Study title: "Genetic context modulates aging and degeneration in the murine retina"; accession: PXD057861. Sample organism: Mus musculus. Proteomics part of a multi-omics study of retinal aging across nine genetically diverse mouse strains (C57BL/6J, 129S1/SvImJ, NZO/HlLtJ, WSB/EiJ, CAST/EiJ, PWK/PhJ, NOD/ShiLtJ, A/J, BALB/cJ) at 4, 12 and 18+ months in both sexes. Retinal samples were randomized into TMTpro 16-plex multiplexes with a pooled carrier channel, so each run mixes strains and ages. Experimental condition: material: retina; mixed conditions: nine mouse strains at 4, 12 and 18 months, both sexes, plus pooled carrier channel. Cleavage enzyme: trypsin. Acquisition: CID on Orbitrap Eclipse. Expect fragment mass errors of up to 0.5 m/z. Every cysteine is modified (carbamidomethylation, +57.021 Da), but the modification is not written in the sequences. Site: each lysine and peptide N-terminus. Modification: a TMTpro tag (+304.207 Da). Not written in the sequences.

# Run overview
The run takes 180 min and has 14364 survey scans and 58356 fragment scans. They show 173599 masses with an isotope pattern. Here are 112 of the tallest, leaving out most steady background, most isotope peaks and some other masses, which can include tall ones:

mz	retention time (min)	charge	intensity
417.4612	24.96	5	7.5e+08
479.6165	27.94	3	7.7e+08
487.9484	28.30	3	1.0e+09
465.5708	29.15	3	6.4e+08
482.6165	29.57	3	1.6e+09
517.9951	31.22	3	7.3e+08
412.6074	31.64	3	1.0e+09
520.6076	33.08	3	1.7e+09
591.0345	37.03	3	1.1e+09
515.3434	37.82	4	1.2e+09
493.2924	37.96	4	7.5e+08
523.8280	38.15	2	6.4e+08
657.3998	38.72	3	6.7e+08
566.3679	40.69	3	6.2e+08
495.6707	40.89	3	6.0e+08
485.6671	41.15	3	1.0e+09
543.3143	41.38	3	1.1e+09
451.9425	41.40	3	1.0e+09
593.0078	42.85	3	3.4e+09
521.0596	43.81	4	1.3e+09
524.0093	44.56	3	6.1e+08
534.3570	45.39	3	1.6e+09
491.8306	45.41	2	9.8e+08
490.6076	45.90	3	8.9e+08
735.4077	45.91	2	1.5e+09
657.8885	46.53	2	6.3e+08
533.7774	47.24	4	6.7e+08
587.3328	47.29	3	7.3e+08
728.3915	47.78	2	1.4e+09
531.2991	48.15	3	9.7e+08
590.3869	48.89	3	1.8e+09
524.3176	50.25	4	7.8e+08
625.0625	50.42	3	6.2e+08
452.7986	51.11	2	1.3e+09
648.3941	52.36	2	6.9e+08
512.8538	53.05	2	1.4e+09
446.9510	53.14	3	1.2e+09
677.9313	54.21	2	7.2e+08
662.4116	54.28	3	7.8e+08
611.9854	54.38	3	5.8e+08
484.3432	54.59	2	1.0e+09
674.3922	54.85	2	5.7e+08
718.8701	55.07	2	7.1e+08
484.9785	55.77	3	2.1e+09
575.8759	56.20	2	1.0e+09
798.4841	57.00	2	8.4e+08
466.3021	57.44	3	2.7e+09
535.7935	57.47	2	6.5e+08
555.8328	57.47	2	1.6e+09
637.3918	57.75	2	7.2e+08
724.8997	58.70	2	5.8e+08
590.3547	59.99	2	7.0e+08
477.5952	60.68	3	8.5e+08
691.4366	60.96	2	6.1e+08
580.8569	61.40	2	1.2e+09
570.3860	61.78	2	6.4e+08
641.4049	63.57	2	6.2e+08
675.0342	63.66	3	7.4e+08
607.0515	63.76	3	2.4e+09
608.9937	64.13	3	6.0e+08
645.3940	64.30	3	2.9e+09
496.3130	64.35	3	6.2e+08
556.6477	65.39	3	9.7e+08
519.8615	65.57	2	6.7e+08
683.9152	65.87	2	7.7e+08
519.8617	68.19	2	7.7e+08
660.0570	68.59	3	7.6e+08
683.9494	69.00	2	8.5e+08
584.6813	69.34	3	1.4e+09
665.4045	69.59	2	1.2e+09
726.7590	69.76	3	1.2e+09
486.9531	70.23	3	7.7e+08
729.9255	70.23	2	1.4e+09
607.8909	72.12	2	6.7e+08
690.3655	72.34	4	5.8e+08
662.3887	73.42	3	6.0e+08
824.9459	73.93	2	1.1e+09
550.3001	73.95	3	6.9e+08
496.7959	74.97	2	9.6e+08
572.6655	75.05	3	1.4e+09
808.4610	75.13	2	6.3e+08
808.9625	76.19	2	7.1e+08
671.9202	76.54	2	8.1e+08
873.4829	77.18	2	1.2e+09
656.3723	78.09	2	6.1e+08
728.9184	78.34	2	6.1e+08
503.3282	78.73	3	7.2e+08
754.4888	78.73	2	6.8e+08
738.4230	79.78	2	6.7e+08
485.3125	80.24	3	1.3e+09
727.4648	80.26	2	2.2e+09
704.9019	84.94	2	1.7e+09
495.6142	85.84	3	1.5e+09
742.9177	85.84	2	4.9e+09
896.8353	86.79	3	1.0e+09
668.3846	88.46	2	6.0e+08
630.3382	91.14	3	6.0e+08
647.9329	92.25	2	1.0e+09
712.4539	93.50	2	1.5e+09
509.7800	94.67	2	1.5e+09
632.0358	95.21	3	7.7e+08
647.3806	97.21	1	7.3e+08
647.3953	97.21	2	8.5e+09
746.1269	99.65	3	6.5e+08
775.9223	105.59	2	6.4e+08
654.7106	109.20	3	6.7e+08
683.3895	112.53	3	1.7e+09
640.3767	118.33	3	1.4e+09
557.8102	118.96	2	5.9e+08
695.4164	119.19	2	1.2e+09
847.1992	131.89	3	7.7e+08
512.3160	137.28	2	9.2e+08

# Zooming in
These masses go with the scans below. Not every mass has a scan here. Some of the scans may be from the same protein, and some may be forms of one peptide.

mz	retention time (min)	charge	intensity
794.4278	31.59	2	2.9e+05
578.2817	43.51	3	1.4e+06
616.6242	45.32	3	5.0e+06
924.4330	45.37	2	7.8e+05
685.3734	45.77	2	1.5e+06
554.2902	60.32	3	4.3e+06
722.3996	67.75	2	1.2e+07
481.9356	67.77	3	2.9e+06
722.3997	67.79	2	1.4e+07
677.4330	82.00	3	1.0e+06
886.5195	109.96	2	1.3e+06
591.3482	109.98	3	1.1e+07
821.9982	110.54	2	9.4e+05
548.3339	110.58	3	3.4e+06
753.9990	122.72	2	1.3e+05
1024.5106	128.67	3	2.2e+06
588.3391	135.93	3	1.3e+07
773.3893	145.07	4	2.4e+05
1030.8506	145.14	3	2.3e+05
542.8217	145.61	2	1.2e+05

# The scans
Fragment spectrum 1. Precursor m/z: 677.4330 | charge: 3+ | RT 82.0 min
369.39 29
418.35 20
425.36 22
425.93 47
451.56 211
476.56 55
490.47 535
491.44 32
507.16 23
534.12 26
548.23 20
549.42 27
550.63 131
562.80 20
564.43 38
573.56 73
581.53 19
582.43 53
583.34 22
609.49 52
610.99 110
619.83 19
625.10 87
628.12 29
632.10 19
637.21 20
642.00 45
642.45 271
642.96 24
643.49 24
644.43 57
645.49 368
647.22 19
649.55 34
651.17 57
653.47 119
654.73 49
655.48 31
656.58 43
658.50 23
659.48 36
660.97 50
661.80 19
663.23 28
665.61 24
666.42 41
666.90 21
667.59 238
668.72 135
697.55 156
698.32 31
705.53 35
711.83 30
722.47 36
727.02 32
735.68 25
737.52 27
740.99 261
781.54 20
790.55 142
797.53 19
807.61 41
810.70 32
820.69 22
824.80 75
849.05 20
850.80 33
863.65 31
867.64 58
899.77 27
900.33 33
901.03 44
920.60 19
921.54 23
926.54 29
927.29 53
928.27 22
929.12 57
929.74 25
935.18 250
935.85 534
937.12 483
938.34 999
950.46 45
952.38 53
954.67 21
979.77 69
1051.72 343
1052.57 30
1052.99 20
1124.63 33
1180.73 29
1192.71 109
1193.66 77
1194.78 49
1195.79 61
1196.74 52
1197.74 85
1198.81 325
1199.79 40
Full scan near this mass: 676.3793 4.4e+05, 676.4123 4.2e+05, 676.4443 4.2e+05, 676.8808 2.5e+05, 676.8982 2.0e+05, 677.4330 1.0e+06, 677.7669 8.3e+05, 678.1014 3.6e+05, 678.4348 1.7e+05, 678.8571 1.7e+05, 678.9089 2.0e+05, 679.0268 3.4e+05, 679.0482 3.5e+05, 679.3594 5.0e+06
Identified fragments: {"y1": 451.56, "y2": 550.63, "y3": 697.55, "y4": 810.70, "y5": 867.64, "y6": 954.67, "y7": 1051.72, "y8": 1180.73, "b2": 850.80, "b3": 979.77, "b3^2": 490.47, "b6^2": 610.99, "b7^2": 667.59, "b8^2": 740.99, "b9^2": 790.55, "y7 isotope": 1052.57}
Top hit: KLEPSGIFVK
Confidence: confident, 99%

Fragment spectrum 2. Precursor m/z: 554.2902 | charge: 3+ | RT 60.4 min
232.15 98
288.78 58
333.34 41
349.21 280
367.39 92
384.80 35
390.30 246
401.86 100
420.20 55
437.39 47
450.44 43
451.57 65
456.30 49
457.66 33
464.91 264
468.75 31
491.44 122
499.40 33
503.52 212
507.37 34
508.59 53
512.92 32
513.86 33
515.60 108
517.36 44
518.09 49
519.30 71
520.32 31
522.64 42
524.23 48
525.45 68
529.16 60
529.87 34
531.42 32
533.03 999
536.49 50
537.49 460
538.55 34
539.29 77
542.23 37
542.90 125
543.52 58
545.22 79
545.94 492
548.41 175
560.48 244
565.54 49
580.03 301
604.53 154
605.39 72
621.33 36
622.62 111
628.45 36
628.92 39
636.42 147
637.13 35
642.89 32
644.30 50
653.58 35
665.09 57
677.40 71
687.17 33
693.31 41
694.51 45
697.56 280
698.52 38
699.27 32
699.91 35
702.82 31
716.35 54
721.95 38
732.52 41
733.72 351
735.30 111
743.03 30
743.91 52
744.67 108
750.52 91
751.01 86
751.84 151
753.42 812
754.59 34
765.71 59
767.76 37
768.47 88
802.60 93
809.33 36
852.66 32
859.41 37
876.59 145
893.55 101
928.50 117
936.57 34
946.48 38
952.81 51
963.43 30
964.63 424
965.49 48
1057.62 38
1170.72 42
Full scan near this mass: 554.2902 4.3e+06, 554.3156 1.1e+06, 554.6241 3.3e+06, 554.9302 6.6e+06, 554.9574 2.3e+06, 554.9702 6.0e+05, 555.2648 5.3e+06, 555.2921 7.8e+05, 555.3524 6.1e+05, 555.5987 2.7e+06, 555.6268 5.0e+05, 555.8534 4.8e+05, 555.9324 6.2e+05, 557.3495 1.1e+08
Identified fragments: {"y3": 333.34, "y4": 390.30, "y5": 503.52, "y6": 560.48, "y7": 697.56, "y7^2": 349.21, "y8": 768.47, "y9": 928.50, "y9^2": 464.91, "y10": 1057.62, "y11": 1170.72, "b1": 491.44, "b2": 604.53, "b3": 733.72, "b3^2": 367.39, "b4": 893.55, "b5": 964.63, "b7^2": 580.03, "b8^2": 636.42, "y8-18": 750.52, "b4-17": 876.59, "b11-18^2": 735.30, "parent-18^3": 548.41, "b2 isotope": 605.39, "y7 isotope": 698.52, "b5 isotope": 965.49}
Top hit: WIECAHGIGGTR
Confidence: confident, 99%

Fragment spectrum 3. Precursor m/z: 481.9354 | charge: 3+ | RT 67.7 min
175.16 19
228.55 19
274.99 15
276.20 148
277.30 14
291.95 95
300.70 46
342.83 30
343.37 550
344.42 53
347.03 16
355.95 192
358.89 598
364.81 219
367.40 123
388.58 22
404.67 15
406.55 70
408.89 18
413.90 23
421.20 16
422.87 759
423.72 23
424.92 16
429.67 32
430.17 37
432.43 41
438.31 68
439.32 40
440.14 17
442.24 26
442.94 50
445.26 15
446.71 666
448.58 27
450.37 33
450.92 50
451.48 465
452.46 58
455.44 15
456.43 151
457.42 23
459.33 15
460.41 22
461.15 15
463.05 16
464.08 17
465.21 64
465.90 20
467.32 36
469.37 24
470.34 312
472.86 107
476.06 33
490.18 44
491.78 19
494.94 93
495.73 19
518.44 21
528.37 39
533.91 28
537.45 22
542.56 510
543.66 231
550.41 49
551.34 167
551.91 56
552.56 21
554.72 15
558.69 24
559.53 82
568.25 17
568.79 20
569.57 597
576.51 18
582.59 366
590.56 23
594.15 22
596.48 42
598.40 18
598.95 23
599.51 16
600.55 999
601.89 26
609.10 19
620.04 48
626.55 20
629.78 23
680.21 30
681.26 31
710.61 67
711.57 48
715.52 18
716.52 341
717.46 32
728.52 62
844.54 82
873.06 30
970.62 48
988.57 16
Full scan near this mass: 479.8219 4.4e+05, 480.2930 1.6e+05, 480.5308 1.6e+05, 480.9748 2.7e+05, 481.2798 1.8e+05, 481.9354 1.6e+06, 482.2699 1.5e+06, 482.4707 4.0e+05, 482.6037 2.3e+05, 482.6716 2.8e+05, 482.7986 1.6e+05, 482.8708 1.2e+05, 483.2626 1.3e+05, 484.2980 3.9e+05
Identified fragments: {"y3": 343.37, "y4": 456.43, "y6": 600.55, "y7": 728.52, "y7^2": 364.81, "b1": 406.55, "b2": 569.57, "b3": 716.52, "b3^2": 358.89, "b4": 844.54, "b5^2": 451.48, "b6^2": 494.94, "y6-18^2": 291.95, "y7-18^2": 355.95, "b7-18^2": 542.56, "b7^2 or b2-18": 551.34, "y4 isotope": 457.42, "b3 isotope": 717.46}
Top hit: TYFQGSLPAR
Confidence: confident, 99%

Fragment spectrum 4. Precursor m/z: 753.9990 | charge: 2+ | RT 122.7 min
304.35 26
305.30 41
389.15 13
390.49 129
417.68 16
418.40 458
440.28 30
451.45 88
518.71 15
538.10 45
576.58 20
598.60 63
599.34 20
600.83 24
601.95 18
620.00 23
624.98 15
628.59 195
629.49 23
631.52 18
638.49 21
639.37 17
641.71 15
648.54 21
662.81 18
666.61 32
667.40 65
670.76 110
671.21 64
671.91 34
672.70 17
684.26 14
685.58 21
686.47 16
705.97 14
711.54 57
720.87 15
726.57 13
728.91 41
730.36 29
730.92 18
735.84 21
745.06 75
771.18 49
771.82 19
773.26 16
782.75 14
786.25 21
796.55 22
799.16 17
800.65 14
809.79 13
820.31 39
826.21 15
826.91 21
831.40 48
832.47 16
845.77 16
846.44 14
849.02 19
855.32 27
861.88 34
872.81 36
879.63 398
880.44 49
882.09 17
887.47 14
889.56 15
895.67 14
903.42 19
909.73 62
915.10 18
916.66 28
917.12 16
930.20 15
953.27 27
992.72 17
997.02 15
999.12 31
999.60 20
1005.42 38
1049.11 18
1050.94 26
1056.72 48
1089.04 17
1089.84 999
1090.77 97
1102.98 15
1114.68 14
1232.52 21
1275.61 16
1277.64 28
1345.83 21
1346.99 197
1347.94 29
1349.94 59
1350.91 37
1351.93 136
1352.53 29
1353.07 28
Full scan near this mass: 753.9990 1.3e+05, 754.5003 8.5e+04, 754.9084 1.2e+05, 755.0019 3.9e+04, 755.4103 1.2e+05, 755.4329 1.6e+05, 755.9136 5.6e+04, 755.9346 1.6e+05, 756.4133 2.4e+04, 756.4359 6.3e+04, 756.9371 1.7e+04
Identified fragments: {"y1": 451.45, "y2": 598.60, "y3": 711.54, "y5": 879.63, "y7": 1089.84, "b1": 418.40, "b3": 628.59, "b5": 796.55, "b6": 909.73, "b7": 1056.72, "a1": 390.49, "parent-18^2": 745.06, "b3 isotope": 629.49, "y5 isotope": 880.44, "y7 isotope": 1090.77}
Top hit: LPLPALFK
Confidence: confident, 99%

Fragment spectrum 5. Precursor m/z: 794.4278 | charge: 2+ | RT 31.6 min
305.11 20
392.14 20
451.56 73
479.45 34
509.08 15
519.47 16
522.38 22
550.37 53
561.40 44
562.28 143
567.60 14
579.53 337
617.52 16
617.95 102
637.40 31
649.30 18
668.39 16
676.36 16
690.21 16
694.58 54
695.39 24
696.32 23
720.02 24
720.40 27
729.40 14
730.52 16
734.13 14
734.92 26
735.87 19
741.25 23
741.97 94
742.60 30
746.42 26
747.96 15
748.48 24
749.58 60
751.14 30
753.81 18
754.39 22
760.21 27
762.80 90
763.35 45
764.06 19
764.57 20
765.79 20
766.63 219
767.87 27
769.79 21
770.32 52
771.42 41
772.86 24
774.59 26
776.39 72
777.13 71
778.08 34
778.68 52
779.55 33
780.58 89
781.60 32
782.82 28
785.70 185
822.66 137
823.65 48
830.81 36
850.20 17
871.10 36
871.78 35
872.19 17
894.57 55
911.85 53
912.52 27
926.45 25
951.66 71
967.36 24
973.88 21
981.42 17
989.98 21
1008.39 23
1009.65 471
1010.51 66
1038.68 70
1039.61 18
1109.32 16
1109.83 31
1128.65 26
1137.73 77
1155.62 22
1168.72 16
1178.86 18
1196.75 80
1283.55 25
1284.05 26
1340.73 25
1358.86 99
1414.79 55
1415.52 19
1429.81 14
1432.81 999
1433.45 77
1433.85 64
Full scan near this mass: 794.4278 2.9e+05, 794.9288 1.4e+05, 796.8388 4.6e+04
Identified fragments: {"y2": 579.53, "y3": 694.58, "y5": 822.66, "y6": 951.66, "y7": 1038.68, "y9": 1196.75, "b2": 479.45, "b3": 550.37, "b4": 637.40, "b5": 766.63, "b7": 894.57, "b8": 1009.65, "b9": 1137.73, "a3": 522.38, "parent-18^2": 785.70, "y3 isotope": 695.39, "b8 isotope": 1010.51, "y7 isotope": 1039.61}
Top hit: SSASEGADQK
Confidence: confident, 99%

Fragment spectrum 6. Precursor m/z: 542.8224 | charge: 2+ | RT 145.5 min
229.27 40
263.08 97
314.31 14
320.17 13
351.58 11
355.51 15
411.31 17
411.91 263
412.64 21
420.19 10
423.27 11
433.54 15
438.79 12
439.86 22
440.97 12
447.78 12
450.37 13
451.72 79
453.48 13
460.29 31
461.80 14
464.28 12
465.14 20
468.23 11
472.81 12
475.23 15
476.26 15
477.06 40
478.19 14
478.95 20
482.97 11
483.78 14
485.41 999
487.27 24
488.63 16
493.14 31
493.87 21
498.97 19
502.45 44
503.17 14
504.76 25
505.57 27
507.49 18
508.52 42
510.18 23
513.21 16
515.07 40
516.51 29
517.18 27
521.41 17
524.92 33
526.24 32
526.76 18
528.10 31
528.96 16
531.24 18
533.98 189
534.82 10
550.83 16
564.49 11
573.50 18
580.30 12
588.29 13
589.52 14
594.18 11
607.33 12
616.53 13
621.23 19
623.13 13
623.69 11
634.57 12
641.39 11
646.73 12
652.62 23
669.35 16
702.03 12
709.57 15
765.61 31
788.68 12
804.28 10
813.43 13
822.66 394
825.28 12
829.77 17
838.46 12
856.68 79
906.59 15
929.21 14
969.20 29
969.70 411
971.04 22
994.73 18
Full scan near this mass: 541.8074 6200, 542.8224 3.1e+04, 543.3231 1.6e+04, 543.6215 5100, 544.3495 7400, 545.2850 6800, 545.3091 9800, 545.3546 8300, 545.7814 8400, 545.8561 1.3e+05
Identified fragments: no ion series assigned
Top hit: unknown

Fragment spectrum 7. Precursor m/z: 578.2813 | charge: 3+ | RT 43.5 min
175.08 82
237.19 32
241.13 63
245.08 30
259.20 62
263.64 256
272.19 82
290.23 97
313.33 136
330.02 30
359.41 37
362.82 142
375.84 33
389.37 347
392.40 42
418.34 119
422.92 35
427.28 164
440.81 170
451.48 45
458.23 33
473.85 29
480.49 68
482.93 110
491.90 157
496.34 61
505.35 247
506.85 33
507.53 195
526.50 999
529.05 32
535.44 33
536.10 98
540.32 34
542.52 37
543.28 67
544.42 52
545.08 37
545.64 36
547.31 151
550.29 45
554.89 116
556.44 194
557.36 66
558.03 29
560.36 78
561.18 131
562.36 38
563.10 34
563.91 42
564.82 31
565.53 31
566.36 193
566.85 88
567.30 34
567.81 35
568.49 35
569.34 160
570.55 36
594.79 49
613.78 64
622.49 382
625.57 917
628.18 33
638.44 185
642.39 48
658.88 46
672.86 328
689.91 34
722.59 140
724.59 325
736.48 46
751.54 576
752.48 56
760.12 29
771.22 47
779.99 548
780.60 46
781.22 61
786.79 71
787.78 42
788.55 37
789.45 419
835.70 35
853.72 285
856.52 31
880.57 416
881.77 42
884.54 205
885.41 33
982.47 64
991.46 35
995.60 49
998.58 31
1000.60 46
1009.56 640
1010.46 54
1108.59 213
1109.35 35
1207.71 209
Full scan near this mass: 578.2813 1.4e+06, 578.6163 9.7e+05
Identified fragments: {"y2": 290.23, "y3": 389.37, "y4": 526.50, "y5": 625.57, "y5^2": 313.33, "y6": 724.59, "y6^2": 362.82, "y7": 853.72, "y7^2": 427.28, "y8^2": 491.90, "y9^2": 556.44, "b1": 392.40, "b2": 507.53, "b3": 622.49, "b4": 751.54, "b5": 880.57, "b6": 1009.56, "b6^2": 505.35, "b7": 1108.59, "b7^2": 554.89, "b8": 1207.71, "b9^2": 672.86, "b10^2": 722.59, "b11^2": 779.99, "y8-18^2": 482.93, "b4 isotope": 752.48, "b6 isotope": 1010.46}
Top hit: SDDEEEVVHVDR
Confidence: confident, 99%

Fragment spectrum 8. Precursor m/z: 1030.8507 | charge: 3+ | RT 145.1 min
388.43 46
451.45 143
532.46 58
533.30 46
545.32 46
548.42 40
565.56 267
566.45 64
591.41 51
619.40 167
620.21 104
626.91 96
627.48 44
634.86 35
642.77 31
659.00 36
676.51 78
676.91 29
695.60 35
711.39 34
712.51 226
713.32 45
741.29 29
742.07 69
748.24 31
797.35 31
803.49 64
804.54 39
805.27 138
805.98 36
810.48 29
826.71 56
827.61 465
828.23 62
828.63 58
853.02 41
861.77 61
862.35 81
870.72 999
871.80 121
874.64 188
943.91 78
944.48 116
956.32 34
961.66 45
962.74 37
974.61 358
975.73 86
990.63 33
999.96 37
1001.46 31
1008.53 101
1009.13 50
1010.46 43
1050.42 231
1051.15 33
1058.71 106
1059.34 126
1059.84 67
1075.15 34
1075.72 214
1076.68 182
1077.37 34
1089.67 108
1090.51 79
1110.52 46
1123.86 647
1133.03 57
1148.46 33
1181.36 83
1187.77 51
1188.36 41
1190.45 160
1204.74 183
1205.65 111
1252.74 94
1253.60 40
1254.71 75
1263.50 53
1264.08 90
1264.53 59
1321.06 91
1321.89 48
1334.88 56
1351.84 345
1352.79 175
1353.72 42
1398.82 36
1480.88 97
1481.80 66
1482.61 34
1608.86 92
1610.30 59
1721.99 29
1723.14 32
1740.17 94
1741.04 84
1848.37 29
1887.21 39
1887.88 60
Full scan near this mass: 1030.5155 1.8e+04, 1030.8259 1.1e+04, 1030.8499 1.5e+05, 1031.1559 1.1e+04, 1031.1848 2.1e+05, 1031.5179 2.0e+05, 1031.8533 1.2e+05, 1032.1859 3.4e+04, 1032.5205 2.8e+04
Identified fragments: {"y1": 451.45, "y2": 565.56, "y3": 712.51, "y4": 827.61, "y5": 974.61, "y6": 1075.72, "y7": 1204.74, "y9^2": 742.07, "y10^2": 805.98, "y17^2": 1188.36, "b2": 532.46, "b3": 619.40, "b5": 803.49, "b6": 874.64, "b7": 961.66, "b8": 1089.67, "b9": 1252.74, "b9^2": 626.91, "b11": 1480.88, "b12": 1608.86, "b12^2": 805.27, "b15^2": 1008.53, "b16^2": 1059.34, "b18^2": 1190.45, "b19^2": 1264.08, "b20^2": 1321.06, "y2-17": 548.42, "y3-17": 695.60, "y6-17": 1058.71, "b16-18^2": 1050.42, "b17-18^2": 1123.86, "b18-18^2": 1181.36, "b19-18^2": 1254.71, "a3": 591.41, "y11^2 or b13^2": 870.72, "y8 or b10": 1351.84, "y2 isotope": 566.45, "y3 isotope": 713.32, "b5 isotope": 804.54, "y5 isotope": 975.73, "y6 isotope": 1076.68, "b8 isotope": 1090.51, "y7 isotope": 1205.65, "b9 isotope": 1253.60, "b11 isotope": 1481.80}
Top hit: NLSPSASQYVEQMFETFDFNK
Confidence: confident, 99%

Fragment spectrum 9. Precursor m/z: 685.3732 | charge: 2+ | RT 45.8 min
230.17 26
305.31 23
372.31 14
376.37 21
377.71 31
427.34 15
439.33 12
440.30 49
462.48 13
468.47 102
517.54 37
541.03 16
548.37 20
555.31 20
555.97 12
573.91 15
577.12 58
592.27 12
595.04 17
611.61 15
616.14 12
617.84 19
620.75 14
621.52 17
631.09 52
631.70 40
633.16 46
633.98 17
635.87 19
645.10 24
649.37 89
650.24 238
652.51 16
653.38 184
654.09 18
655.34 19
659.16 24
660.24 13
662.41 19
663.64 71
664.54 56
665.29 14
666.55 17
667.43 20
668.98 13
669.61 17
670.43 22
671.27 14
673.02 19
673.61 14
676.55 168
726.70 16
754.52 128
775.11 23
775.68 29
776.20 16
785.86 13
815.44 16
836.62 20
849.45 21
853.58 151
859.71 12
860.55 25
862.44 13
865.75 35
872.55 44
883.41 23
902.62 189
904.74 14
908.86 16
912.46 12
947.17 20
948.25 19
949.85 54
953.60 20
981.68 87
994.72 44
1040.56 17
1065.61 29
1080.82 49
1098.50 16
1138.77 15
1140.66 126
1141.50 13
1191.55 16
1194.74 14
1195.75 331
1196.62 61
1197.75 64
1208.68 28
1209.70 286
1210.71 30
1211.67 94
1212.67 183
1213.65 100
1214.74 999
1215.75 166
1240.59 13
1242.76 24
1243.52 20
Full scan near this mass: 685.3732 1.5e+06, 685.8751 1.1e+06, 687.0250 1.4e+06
Identified fragments: {"y8": 902.62, "b1": 468.47, "b2": 555.31, "b4": 754.52, "b5": 853.58, "b6": 981.68, "b7": 1080.82, "b8": 1195.75, "y6-17": 670.43, "b5-17": 836.62, "a6": 953.60, "parent-18^2": 676.55, "b8 isotope": 1196.62}
Top hit: YSQAVQVDR
Confidence: confident, 99%

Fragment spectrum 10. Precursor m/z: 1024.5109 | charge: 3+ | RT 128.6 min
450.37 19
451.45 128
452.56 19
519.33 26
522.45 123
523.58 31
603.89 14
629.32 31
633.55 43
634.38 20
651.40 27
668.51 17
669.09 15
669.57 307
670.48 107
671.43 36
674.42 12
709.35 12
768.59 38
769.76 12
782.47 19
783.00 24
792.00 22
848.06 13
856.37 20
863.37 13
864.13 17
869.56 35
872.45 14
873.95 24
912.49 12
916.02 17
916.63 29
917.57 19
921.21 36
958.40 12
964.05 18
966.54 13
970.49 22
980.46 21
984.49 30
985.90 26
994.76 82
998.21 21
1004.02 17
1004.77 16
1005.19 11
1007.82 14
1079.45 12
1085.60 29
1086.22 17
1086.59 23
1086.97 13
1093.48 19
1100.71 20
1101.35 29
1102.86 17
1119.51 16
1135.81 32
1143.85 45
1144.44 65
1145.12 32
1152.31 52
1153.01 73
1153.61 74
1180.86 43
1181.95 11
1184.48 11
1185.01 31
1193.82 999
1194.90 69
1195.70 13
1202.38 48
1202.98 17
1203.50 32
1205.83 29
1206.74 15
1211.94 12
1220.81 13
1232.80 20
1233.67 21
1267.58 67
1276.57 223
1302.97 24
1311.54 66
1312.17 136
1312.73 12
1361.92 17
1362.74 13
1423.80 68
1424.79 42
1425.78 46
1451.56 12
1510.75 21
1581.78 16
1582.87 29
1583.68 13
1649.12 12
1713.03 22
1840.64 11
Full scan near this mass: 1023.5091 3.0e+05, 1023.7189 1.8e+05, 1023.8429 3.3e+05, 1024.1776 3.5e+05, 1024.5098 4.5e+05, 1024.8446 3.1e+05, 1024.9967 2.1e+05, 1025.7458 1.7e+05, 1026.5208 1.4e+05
Identified fragments: {"y1": 451.45, "y2": 522.45, "y3": 669.57, "y4": 768.59, "y5": 869.56, "y7": 1085.60, "y8": 1232.80, "b2": 519.33, "b3": 633.55, "b5": 916.63, "b8": 1205.83, "b10": 1423.80, "b11": 1510.75, "b19^2": 1202.38, "y1 isotope": 452.56, "y2 isotope": 523.58, "b3 isotope": 634.38, "y3 isotope": 670.48, "y4 isotope": 769.76, "b5 isotope": 917.57, "b8 isotope": 1206.74, "b10 isotope": 1424.79}
Top hit: TINPWSDSSMSAEEFTDTVFAK
Confidence: confident, 99%

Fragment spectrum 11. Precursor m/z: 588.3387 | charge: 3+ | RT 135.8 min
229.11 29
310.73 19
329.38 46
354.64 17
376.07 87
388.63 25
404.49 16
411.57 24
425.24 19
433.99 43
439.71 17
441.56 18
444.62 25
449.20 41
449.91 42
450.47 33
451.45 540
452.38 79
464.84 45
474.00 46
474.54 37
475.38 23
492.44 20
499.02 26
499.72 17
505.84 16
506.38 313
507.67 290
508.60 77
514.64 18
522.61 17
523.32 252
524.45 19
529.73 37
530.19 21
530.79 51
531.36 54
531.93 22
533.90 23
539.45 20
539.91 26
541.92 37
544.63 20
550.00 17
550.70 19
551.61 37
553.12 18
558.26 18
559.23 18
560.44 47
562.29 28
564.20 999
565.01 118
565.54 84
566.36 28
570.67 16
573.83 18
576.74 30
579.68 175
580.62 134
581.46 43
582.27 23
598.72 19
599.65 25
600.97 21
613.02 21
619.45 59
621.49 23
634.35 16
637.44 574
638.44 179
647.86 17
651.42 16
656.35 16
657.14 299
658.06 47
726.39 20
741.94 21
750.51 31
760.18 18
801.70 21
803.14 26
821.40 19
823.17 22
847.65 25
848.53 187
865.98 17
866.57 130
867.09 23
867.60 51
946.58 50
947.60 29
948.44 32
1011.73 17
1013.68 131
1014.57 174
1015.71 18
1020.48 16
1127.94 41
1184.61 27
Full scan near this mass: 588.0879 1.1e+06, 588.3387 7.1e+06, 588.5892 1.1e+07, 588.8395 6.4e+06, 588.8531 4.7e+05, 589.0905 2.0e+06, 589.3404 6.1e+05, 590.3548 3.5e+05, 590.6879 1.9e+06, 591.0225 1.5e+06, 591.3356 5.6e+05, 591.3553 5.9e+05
Identified fragments: {"y1": 451.45, "y3": 637.44, "y4": 750.51, "y4^2": 376.07, "y6^2": 506.38, "b2": 565.54, "b4": 866.57, "b4^2": 433.99, "b5": 1013.68, "b5^2": 507.67, "b6^2": 564.20, "b8^2": 657.14, "y3-18": 619.45, "b4-18": 848.53, "y1 isotope": 452.38, "b2 isotope": 566.36, "y3 isotope": 638.44}
Top hit: IFWDFLGEK
Confidence: confident, 98%

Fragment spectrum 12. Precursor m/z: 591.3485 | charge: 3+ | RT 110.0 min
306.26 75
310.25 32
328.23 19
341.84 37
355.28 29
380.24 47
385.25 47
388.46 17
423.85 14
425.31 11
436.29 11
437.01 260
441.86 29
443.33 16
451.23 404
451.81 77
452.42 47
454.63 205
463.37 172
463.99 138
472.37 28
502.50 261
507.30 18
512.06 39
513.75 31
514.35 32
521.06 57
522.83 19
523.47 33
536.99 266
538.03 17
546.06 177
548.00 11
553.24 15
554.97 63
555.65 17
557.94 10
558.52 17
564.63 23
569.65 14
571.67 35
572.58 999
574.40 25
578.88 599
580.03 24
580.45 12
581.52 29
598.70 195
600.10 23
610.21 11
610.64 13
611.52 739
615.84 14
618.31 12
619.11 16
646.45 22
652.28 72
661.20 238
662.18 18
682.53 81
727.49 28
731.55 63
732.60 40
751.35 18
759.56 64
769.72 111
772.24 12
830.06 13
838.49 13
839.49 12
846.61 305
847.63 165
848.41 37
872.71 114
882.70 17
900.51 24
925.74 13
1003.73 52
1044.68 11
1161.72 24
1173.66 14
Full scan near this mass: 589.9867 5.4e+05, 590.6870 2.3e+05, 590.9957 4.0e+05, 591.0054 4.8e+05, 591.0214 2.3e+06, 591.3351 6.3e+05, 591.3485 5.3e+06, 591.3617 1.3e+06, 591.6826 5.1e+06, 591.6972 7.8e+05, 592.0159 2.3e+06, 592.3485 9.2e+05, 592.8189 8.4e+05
Identified fragments: {"y2": 611.52, "y2^2": 306.26, "y3": 682.53, "y3^2": 341.84, "y4": 769.72, "y5": 900.51, "b3": 646.45, "b4": 759.56, "b5": 872.71, "b5^2": 437.01, "b6": 1003.73, "b6^2": 502.50, "b7^2": 546.06, "b8": 1161.72, "b8^2": 581.52, "b7-18^2": 536.99, "b8-18^2": 572.58, "y5^2 or y1": 451.23, "y9-18^2 or b9^2": 661.20}
Top hit: EVLLLMSACK
Confidence: confident, 99%

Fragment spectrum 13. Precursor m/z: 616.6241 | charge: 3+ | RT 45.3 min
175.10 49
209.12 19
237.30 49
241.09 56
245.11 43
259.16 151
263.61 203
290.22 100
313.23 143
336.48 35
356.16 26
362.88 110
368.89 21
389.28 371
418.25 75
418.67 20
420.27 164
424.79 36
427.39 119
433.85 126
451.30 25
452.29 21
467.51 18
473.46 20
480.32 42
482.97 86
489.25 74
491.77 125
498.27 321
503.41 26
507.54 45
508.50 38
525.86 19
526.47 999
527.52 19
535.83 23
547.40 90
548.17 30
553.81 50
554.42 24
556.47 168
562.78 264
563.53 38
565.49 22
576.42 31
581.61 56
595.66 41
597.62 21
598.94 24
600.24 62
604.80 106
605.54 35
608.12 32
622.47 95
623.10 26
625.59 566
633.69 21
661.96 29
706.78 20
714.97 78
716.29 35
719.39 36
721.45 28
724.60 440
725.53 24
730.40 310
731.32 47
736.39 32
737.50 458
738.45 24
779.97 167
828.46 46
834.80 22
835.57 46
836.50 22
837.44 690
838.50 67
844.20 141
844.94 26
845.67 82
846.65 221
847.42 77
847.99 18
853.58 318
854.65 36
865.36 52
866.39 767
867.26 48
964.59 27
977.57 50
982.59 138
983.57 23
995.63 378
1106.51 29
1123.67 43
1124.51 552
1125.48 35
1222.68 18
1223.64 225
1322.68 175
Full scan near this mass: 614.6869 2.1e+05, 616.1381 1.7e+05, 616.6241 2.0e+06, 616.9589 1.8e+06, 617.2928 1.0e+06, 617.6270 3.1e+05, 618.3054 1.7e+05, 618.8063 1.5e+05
Against scan 7, the neutral mass is about 115.03 Da heavier. Recurring here: that scan's y5, y5^2, y6, y6^2, y7, y7^2, y8^2 and y9^2. Shifted by that mass: scan 7's b1 to 507.54 (b2 here), b2 to 622.47 (b3 here), b3 to 737.50 (b4 here), b4 to 866.39 (b5 here), b5 to 995.63 (b6 here).
Identified fragments: {"y1": 175.10, "y2": 290.22, "y3": 389.28, "y4": 526.47, "y4^2": 263.61, "y5": 625.59, "y5^2": 313.23, "y6": 724.60, "y6^2": 362.88, "y7": 853.58, "y7^2": 427.39, "y8": 982.59, "y8^2": 491.77, "y9^2": 556.47, "y12^2": 714.97, "b1": 420.27, "b2": 507.54, "b3": 622.47, "b4": 737.50, "b5": 866.39, "b5^2": 433.85, "b6": 995.63, "b6^2": 498.27, "b7": 1124.51, "b7^2": 562.78, "b8": 1223.64, "b9": 1322.68, "b10^2": 730.40, "b11^2": 779.97, "b12^2": 837.44, "y8-18^2": 482.97, "y9-18^2": 547.40, "y10-18^2": 604.80, "b4-18": 719.39, "y4 isotope": 527.52, "y6 isotope": 725.53, "b4 isotope": 738.45, "y7 isotope": 854.65, "b5 isotope": 867.26, "y8 isotope": 983.57, "b7 isotope": 1125.48}
Top hit: DSDDEEEVVHVDR
Confidence: confident, 99%

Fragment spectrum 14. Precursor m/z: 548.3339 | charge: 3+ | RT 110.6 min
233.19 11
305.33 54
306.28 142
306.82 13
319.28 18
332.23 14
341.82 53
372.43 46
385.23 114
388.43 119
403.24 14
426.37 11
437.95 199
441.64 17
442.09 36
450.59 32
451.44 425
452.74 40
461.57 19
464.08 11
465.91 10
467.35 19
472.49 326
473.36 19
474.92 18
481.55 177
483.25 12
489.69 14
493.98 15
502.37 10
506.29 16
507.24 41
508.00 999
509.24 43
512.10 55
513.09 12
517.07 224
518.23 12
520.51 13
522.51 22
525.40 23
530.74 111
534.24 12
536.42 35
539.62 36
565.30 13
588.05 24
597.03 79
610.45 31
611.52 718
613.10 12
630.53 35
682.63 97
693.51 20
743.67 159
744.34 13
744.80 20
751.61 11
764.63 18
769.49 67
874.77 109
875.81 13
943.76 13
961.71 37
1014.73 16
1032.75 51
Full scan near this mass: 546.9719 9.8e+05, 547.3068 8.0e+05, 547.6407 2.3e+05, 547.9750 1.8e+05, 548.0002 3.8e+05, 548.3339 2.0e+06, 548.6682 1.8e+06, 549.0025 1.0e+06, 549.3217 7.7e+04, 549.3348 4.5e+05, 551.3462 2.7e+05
Against scan 12, the neutral mass is about 129.04 Da lighter. Recurring here: that scan's y2, y2^2, y3, y3^2 and y4. Moved by the same mass, divided by the ion's charge: that scan's b4 to 630.53 (b3 here), b5 to 743.67 (b4 here), b5^2 to 372.43 (b4^2 here), b6 to 874.77 (b5 here), b6^2 to 437.95 (b5^2 here).
Identified fragments: {"y1": 451.44, "y2": 611.52, "y2^2": 306.28, "y3": 682.63, "y3^2": 341.82, "y4": 769.49, "y4^2": 385.23, "y6^2": 507.24, "b3": 630.53, "b4": 743.67, "b4^2": 372.43, "b5": 874.77, "b5^2": 437.95, "b6": 961.71, "b6^2": 481.55, "b7": 1032.75, "b7^2": 517.07, "b8^2": 597.03, "b6-18^2": 472.49, "b8-18^2": 588.05, "b5 isotope": 875.81}
Top hit: VLLLMSACK
Confidence: confident, 99%

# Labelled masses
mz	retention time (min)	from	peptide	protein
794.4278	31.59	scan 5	SSASEGADQK	Safb (or a close relative)
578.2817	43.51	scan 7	SDDEEEVVHVDR	Stx1b
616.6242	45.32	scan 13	DSDDEEEVVHVDR	Stx1b
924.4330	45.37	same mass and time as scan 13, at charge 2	DSDDEEEVVHVDR	Stx1b
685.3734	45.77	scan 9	YSQAVQVDR	Rida
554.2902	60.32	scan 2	WIECAHGIGGTR	Ndufs5
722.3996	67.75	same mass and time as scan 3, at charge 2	TYFQGSLPAR	Rida
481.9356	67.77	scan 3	TYFQGSLPAR	Rida
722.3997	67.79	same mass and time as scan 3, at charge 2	TYFQGSLPAR	Rida
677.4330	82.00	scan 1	KLEPSGIFVK	Mpdz
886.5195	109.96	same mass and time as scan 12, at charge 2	EVLLLMSACK	Synpr
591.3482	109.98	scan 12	EVLLLMSACK	Synpr
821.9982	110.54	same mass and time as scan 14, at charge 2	VLLLMSACK	Synpr
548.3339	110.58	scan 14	VLLLMSACK	Synpr
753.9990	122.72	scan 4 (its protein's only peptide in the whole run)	LPLPALFK	Serpinf2 (rests on one peptide)
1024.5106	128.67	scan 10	TINPWSDSSMSAEEFTDTVFAK	Guca1a
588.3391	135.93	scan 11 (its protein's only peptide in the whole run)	IFWDFLGEK	Tex2 (rests on one peptide)
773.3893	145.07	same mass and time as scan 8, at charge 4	NLSPSASQYVEQMFETFDFNK	Guca1a
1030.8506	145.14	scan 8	NLSPSASQYVEQMFETFDFNK	Guca1a
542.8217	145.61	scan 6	no label	-

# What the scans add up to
- Scans 3 and 9: 2 peptides of 2-iminobutanoate/2-iminopropanoate deaminase (Rida, P52760). These scans cover residues 21-29 and 98-107 of its 135 residues.
- Scans 7 and 13: 2 peptides of Syntaxin-1B (Stx1b, P61264). These scans cover residues 13-25 of its 288 residues.
- Scans 8 and 10: 2 peptides of Guanylyl cyclase-activating protein 1 (Guca1a, P43081). These scans cover residues 47-67 and 121-142 of its 202 residues.
- Scans 12 and 14: 2 peptides of Synaptoporin (Synpr, Q8BGN8). These scans cover residues 150-159 of its 265 residues.